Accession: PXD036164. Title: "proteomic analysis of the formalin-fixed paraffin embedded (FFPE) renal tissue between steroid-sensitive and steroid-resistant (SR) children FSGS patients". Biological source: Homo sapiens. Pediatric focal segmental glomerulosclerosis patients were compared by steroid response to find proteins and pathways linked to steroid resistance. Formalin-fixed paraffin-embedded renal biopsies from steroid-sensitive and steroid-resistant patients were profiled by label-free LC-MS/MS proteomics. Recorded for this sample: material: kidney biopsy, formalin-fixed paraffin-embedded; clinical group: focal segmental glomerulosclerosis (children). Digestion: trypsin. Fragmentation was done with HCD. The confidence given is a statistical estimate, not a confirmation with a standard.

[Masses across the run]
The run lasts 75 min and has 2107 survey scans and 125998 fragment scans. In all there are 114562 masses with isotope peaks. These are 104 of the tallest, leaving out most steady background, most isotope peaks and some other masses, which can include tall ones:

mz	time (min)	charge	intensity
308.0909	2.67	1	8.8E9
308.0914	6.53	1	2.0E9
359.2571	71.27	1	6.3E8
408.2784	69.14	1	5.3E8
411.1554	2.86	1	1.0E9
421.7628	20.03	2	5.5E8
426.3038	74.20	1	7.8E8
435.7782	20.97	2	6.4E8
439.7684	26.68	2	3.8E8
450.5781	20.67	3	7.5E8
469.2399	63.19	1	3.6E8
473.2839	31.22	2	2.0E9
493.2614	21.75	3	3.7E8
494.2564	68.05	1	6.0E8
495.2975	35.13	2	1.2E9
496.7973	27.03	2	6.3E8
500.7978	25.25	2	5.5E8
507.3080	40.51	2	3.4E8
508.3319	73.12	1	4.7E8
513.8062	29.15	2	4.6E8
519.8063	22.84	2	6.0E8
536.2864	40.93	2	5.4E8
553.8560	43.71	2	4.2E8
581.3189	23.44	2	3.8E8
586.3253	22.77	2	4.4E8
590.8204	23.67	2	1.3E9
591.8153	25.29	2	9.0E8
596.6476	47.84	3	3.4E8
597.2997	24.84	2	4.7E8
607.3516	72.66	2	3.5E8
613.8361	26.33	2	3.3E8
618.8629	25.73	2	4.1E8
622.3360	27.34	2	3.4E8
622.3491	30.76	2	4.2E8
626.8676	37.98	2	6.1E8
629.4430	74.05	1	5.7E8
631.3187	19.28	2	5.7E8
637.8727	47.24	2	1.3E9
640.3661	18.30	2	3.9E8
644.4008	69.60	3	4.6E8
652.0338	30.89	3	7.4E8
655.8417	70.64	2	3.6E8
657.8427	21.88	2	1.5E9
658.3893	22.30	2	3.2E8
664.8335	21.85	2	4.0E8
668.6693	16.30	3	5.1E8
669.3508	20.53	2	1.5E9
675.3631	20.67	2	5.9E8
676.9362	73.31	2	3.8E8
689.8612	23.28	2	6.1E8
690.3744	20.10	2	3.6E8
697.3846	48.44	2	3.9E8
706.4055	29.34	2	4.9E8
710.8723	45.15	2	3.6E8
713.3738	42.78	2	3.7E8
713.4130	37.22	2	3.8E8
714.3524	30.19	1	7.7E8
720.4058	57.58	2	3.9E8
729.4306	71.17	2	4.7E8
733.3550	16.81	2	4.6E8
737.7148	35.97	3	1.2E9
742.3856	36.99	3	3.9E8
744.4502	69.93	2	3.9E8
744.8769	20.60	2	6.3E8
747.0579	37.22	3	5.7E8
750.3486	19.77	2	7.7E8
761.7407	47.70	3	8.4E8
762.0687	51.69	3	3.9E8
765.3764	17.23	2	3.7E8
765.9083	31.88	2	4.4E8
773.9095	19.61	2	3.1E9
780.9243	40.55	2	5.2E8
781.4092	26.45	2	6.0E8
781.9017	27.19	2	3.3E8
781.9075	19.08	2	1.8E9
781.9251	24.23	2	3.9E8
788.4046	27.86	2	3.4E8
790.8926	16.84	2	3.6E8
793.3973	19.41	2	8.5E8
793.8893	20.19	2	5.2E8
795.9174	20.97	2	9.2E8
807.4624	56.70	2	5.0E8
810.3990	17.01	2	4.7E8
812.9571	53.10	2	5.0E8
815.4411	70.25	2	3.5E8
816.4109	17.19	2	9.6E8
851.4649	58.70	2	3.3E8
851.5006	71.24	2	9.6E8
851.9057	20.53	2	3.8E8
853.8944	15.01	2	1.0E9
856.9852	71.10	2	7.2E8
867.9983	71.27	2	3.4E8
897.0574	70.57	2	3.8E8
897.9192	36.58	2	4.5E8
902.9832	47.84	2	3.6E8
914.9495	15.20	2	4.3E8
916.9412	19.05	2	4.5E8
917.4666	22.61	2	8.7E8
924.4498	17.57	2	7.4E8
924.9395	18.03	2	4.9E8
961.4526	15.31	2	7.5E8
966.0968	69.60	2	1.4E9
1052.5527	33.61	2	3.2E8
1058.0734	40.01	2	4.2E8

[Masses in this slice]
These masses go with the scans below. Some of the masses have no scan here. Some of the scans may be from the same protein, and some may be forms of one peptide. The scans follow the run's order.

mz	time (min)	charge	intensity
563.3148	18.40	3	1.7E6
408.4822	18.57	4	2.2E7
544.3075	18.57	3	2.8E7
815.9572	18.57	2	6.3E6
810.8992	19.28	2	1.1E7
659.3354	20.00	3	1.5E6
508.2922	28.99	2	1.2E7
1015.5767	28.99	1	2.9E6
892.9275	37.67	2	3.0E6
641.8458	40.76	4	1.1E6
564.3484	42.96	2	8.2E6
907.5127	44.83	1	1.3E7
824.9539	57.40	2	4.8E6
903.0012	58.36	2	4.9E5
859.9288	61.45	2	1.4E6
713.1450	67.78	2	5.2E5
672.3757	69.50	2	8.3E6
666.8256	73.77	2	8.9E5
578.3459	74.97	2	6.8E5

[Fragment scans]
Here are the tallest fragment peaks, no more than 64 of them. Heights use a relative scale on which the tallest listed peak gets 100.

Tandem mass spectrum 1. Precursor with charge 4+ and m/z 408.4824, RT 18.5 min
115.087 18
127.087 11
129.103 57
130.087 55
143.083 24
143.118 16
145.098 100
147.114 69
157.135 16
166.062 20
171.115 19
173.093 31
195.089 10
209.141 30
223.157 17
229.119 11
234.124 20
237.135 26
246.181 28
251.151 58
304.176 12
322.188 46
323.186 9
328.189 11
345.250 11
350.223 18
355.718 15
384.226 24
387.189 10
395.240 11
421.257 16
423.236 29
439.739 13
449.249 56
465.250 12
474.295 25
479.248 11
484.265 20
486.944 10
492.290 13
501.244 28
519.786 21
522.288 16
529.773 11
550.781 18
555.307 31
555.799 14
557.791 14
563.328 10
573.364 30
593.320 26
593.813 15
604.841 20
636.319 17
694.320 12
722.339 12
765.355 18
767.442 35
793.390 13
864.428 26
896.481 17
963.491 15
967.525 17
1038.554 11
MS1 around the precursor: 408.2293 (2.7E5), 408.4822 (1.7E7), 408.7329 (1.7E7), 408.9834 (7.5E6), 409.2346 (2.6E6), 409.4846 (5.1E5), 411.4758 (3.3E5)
Ranked matches:
1. TALHVAAAEGHVEVVK (secure, 99%)
Protein: Glutaminase kidney isoform, mitochondrial (GLS, O94925)
What each peak is:
ion	m/z
y1	147.114
y2	246.181
y3	345.250
y4	474.295
y5	573.364
y6++	355.718
y7	767.442
y7++	384.226
y8	896.481
y9	967.525
y9++	484.265
y9+++	323.186
y10	1038.554
y10++	519.786
y11++	555.307
y12++	604.841
y13+++	449.249
y14+++	486.944
b2	173.093
b4	423.236
b11++	529.773
y1-H2O	129.103
y1-NH3	130.087
y8-H2O++	439.739
a2	145.098
a4	395.240
int. AA-CO	115.087
int. AA	143.083
int. VA-CO	143.118
int. VA	171.115
int. GH	195.089
int. HV-CO	209.141
int. LH-CO	223.157
int. VE	229.119
int. HV	237.135
int. LH	251.151
int. ALH	322.188
int. VEV	328.189
int. LHV	350.223
int. ALHV	421.257
int. HVEV	465.250

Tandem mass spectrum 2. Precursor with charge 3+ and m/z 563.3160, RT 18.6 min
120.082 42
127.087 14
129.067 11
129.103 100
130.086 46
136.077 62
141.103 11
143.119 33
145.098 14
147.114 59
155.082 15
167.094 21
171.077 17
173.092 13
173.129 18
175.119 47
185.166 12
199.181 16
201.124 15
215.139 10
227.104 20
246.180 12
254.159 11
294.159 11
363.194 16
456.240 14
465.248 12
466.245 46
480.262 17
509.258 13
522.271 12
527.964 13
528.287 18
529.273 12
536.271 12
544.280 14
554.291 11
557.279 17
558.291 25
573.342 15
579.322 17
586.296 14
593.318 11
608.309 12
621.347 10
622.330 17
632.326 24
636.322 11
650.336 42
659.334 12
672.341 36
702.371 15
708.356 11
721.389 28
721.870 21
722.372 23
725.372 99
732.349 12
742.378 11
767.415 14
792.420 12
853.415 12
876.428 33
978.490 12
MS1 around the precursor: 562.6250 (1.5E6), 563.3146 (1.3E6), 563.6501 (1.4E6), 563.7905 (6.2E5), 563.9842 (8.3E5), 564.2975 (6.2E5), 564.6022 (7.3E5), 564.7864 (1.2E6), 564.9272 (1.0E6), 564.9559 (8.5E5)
Against scan 1, the neutral mass is about 57.03 Da heavier. Shared peaks include that scan's b2, y1 and y2. Shifted by that mass, divided by the ion's charge: that scan's b4 to 480.262, b11++ to 558.291.
Ranked matches:
1. TALH[+57.0215]VAAAEGHVEVVK (favoured, 70%)
Protein: Glutaminase kidney isoform, mitochondrial (GLS, O94925), if the peptide is right
What each peak is:
ion	m/z
y1	147.114
y2	246.180
y3++	173.129
b2	173.092
b4	480.262
b5	579.322
b7	721.389
b8	792.420
b10	978.490
b11++	558.291
b13++	672.341
b14++	721.870
y1-H2O	129.103
y1-NH3	130.086
b2-H2O	155.082
a2	145.098
int. HVEV	465.248
b14++ 13C	722.372

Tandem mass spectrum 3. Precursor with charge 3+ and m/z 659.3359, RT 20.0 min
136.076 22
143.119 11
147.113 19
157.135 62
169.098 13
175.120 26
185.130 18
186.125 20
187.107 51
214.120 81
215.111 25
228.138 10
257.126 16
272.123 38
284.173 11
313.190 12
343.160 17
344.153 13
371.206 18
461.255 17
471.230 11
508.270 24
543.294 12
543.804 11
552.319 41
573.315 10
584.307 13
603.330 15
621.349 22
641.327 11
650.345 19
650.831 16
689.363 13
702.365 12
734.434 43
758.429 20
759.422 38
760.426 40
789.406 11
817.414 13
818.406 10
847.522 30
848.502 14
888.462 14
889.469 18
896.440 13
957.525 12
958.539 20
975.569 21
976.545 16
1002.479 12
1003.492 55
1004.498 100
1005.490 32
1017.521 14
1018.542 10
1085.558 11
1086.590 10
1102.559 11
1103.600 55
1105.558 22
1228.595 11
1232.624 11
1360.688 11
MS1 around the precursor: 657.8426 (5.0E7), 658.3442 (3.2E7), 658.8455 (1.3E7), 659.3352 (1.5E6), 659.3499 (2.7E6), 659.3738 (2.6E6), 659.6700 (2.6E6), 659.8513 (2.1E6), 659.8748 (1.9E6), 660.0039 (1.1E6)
Ranked matches: no reliable match

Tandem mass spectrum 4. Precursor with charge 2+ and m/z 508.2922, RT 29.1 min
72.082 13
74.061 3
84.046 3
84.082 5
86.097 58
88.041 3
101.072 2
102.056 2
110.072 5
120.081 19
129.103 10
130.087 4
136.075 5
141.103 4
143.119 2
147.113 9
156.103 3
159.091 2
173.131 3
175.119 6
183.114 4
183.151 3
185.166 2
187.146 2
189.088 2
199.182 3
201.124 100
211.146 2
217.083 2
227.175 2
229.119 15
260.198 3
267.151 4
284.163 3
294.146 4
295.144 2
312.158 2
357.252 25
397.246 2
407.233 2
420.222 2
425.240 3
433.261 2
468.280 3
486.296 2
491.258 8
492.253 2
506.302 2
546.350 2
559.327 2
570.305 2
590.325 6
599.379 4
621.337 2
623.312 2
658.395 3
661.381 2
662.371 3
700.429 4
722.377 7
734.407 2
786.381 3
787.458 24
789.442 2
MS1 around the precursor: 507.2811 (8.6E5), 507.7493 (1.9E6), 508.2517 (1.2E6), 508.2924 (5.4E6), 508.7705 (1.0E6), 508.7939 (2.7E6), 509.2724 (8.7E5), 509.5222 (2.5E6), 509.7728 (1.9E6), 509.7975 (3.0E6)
Ranked matches:
1. DISTLEPLK (probable, 95%)
Protein: Acidic leucine-rich nuclear phosphoprotein 32 family member A (ANP32A, P39687) (or a close relative)
What each peak is:
ion	m/z
y1	147.113
y2	260.198
y3	357.252
y4	486.296
y5	599.379
y6	700.429
y7	787.458
b2	229.119
y1-H2O	129.103
y1-NH3	130.087
y4-H2O	468.280
a1	88.041
a2	201.124
int. PL-CO	183.151
int. ST	189.088
int. PL	211.146
Imm-T	74.061
Imm-E-H2O	84.046
Imm-K-NH3	84.082
Imm-L/I	86.097
Imm-E	102.056

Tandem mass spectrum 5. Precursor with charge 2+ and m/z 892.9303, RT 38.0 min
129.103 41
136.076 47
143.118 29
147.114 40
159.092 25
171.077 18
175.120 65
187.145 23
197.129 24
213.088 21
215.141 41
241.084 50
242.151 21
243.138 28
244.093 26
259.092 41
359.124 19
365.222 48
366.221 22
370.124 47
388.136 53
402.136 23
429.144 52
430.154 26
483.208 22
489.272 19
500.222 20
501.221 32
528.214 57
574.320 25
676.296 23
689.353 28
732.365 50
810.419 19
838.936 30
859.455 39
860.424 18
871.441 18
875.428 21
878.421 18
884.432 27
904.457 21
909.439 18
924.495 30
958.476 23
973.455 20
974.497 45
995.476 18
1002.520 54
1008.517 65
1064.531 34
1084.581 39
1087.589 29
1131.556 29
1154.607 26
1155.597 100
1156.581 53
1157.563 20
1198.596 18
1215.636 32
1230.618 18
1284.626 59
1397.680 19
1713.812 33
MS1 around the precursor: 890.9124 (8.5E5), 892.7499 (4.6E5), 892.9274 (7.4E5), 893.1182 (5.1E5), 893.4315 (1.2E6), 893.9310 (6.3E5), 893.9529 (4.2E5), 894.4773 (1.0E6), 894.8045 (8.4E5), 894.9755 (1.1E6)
Ranked matches:
1. EEEIEFLYNENTVR (secure, 99%)
Protein: Isoleucine--tRNA ligase, cytoplasmic (IARS1, P41252)
What each peak is:
ion	m/z
y1	175.120
y4	489.272
y6	732.365
y8	1008.517
y9	1155.597
y10	1284.626
b2	259.092
b3	388.136
b4	501.221
b2-H2O	241.084
b3-H2O	370.124
b4-H2O	483.208
Imm-Y	136.076

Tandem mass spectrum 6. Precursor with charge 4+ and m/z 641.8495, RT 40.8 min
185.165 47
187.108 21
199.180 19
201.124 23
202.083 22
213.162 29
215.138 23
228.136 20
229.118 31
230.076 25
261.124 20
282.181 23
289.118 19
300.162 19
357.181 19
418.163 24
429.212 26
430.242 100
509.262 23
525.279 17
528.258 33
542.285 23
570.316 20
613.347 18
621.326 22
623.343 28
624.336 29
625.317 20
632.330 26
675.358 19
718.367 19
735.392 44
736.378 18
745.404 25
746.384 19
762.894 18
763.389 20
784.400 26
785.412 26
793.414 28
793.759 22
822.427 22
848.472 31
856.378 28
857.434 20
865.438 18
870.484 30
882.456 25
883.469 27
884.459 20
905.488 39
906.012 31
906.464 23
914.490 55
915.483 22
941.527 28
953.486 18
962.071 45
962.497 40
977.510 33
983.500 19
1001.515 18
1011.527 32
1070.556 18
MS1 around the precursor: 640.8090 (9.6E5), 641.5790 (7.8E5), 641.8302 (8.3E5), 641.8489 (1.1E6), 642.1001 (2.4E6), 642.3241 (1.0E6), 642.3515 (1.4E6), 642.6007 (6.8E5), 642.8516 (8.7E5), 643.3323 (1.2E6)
Ranked matches: unknown

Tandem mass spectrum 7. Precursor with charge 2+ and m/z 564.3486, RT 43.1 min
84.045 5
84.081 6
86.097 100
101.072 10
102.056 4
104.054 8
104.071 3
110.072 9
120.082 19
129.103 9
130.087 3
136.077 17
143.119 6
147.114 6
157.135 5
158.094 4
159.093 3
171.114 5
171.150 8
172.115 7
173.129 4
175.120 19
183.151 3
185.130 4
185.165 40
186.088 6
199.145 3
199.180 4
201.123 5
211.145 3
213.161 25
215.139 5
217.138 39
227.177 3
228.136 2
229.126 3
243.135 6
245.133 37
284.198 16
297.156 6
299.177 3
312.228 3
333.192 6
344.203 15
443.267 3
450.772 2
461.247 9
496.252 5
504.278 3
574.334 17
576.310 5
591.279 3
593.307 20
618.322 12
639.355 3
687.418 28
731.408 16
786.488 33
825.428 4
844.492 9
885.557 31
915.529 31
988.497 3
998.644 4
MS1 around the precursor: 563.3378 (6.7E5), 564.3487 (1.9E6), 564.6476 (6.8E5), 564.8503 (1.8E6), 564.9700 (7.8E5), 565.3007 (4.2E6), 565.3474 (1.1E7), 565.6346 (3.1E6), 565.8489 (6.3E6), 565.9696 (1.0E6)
Ranked matches:
1. LVALLNTLDR (secure, 99%)
Protein: Serine/threonine-protein phosphatase 2A activator (PTPA, Q15257)
What each peak is:
ion	m/z
y1	175.120
y4	504.278
y5	618.322
y6	731.408
y7	844.492
y8	915.529
b2	213.161
b3	284.198
y1-NH3	158.094
a2	185.165
Imm-L/I	86.097
Another precursor seems to contribute: MLVVLLQGTR [z=2] - b2 245.133, y3 333.192, b3 344.203, y4 461.247, y5 574.334, y6 687.418, y7 786.488, y8 885.557, y9 998.644

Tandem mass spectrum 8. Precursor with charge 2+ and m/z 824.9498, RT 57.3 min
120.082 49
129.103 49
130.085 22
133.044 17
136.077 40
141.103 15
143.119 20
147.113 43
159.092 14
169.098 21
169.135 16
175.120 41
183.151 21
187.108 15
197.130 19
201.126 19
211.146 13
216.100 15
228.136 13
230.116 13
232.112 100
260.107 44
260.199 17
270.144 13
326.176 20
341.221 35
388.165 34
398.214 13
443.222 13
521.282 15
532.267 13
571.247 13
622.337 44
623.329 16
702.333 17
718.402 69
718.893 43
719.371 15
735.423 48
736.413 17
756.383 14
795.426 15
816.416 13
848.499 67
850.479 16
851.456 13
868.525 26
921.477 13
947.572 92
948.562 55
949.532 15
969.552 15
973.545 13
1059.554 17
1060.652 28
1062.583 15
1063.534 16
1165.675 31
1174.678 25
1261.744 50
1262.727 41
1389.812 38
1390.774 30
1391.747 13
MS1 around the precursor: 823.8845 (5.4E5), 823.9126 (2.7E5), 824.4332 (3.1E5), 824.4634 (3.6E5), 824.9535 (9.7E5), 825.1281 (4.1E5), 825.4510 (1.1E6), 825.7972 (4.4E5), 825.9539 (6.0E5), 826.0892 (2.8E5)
Ranked matches:
1. C[+57.0215]VQSNIVLLTQAFR (secure, 99%)
Protein: Glutaminase kidney isoform, mitochondrial (GLS, O94925)
What each peak is:
ion	m/z
y1	175.120
y4	521.282
y5	622.337
y6	735.423
y7	848.499
y8	947.572
y9	1060.652
y10	1174.678
y11	1261.744
y12	1389.812
b2	260.107
b3	388.165
b6	702.333
y6-NH3	718.402
y13-NH3++	736.413
a1	133.044
a2	232.112
int. QS	216.100
int. VQ	228.136
int. TQ	230.116
Imm-F	120.082

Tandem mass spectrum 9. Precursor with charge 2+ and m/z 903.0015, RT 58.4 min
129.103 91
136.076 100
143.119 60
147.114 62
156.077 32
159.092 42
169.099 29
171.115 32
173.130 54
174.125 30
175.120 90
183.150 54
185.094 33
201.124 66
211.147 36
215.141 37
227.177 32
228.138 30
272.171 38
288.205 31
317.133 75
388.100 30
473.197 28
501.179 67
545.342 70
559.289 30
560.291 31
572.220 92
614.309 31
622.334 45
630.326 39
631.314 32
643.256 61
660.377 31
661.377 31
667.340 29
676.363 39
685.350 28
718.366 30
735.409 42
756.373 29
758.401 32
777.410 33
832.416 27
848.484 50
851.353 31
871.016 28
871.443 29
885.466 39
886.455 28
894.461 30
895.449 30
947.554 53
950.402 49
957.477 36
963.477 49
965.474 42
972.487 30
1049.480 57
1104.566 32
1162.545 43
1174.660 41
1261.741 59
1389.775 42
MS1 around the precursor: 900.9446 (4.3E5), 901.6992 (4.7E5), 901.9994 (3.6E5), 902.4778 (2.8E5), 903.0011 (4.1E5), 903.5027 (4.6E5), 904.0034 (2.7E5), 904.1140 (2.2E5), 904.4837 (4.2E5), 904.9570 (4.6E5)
Relative to scan 8, this peptide measures about 156.10 Da heavier. The peaks in common include that scan's y1, y5, y6, y7, y8 and y11.
Ranked matches:
1. K[+27.9949]C[+57.0215]VQSNIVLLTQAFR (probable, 85%)
Protein: Glutaminase kidney isoform, mitochondrial (GLS, O94925)
What each peak is:
ion	m/z
y1	175.120
y5	622.334
y6	735.409
y7	848.484
y8	947.554
y11	1261.741
y12	1389.775
b2	317.133
b8	957.477
a1	129.103
precursor-NH3++	894.461

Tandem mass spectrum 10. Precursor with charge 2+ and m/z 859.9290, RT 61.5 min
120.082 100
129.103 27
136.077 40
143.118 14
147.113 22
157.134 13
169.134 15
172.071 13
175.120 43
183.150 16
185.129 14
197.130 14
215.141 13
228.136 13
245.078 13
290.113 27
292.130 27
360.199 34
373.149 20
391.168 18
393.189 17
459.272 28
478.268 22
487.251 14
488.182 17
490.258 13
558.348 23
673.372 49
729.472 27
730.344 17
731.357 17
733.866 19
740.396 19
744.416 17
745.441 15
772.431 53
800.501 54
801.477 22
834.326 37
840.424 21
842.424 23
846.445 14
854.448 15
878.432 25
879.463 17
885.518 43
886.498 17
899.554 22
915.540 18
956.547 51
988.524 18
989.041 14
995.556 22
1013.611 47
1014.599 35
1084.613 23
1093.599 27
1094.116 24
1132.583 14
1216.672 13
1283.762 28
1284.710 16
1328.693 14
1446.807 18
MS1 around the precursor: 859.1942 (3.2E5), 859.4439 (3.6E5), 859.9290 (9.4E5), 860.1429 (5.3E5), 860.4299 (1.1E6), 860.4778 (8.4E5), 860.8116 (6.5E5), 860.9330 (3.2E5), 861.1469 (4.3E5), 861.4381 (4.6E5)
Ranked matches:
1. [+27.9949]-GFGTDEQAIVDVVANR (probable, 85%)
Protein: Annexin A7 (ANXA7, P20073)
What each peak is:
ion	m/z
y1	175.120
y3	360.199
y4	459.272
y6	673.372
y7	772.431
y8	885.518
y9	956.547
y10	1084.613
y12	1328.693
b3	290.113
b4	391.168
b8	834.326
b4-H2O	373.149
b5-H2O	488.182
Imm-F	120.082

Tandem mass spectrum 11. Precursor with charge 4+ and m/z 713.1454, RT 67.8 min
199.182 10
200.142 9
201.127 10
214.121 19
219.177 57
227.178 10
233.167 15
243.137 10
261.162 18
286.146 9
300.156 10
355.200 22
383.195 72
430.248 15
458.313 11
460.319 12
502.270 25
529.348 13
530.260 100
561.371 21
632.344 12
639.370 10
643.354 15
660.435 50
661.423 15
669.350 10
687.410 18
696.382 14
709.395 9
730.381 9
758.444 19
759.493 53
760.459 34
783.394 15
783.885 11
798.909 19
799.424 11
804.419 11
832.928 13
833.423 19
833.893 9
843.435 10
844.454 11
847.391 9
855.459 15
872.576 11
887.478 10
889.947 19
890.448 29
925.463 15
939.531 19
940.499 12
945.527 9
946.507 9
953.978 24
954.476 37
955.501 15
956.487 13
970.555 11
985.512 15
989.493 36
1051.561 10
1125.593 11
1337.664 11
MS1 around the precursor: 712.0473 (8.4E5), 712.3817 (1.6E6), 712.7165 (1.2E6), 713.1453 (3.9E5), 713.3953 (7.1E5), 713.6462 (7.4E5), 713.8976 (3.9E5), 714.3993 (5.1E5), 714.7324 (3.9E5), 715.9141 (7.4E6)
Ranked matches: unassigned

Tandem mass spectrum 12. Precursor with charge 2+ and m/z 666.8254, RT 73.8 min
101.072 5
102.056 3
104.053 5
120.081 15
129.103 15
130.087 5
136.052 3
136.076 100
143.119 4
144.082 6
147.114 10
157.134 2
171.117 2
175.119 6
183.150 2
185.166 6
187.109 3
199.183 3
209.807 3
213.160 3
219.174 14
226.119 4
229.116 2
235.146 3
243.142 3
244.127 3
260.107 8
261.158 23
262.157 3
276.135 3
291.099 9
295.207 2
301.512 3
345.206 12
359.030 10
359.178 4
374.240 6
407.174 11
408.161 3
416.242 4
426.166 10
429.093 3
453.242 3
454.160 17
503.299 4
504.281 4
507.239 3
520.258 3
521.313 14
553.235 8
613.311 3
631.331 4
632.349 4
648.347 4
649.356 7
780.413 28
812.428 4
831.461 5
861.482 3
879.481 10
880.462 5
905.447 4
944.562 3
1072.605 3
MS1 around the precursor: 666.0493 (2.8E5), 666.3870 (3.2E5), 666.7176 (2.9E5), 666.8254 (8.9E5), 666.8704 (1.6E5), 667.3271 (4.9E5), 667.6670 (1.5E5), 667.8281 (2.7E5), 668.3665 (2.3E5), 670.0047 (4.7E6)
Ranked matches:
1. [+27.9949]-FDYVMQFLNK (probable, 90%)
Protein: Glutaminase kidney isoform, mitochondrial (GLS, O94925)
What each peak is:
ion	m/z
y1	147.114
y2	261.158
y3	374.240
y4	521.313
y6	780.413
y7	879.481
b2	291.099
b3	454.160
b4	553.235
y1-H2O	129.103
y1-NH3	130.087
y2-NH3	244.127
y4-H2O	503.299
y4-NH3	504.281
y5-NH3	632.349
a3	426.166
int. MQ	260.107
int. QF	276.135
int. VMQ	359.178
int. MQF	407.174
int. MQFL	520.258
Imm-Q	101.072
Imm-M	104.053
Imm-F	120.081
Imm-Y	136.076

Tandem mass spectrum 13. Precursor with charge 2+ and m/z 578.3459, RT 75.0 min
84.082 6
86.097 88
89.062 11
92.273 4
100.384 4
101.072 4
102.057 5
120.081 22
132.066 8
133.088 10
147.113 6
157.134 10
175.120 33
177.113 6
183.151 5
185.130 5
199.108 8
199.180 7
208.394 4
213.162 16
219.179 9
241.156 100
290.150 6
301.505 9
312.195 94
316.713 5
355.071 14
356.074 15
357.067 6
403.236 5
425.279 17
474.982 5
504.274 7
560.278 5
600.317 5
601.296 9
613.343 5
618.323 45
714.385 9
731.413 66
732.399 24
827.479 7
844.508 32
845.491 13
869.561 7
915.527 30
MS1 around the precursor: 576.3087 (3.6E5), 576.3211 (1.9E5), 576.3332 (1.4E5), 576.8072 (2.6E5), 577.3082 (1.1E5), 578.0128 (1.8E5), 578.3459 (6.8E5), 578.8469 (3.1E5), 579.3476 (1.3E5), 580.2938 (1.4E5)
Relative to scan 7, the neutral mass is about 27.99 Da heavier. Shared peaks include that scan's y1, y4, y5, y6, y7 and y8. Shifted by that mass: scan 7's b2 to 241.156, b3 to 312.195.
Ranked matches:
1. [+27.9949]-LVALLNTLDR (probable, 90%)
Protein: Serine/threonine-protein phosphatase 2A activator (PTPA, Q15257)
What each peak is:
ion	m/z
y1	175.120
y2	290.150
y3	403.236
y4	504.274
y5	618.323
y6	731.413
y7	844.508
y8	915.527
b2	241.156
b3	312.195
b4	425.279
y5-H2O	600.317
y5-NH3	601.296
y6-NH3	714.385
y7-NH3	827.479
a2	213.162
int. AL-CO	157.134
int. AL	185.130
Imm-L/I	86.097

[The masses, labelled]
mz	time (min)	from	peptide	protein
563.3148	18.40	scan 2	TALH[+57.0215]VAAAEGHVEVVK (uncertain)	GLS, if the peptide is right
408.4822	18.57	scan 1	TALHVAAAEGHVEVVK	GLS
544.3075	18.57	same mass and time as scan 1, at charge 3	TALHVAAAEGHVEVVK	GLS
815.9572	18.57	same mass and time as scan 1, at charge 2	TALHVAAAEGHVEVVK	GLS
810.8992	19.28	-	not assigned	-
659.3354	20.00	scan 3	not assigned	-
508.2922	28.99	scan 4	DISTLEPLK	ANP32A (or a close relative)
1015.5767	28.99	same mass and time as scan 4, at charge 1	DISTLEPLK	ANP32A (or a close relative)
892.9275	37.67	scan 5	EEEIEFLYNENTVR	IARS1
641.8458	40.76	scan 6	not assigned	-
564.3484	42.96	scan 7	LVALLNTLDR	PTPA
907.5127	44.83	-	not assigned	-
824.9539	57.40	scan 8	C[+57.0215]VQSNIVLLTQAFR	GLS
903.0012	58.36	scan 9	K[+27.9949]C[+57.0215]VQSNIVLLTQAFR	GLS
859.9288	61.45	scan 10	[+27.9949]-GFGTDEQAIVDVVANR	ANXA7
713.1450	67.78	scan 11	not assigned	-
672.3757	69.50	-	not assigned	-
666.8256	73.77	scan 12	[+27.9949]-FDYVMQFLNK	GLS
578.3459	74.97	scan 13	[+27.9949]-LVALLNTLDR	PTPA

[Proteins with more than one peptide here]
- Scans 1, 8, 9 and 12: 4 peptides of Glutaminase kidney isoform, mitochondrial (GLS, O94925). These scans cover residues 202-216, 355-364 and 588-603 of its 669 residues. Scan 2 may belong here too.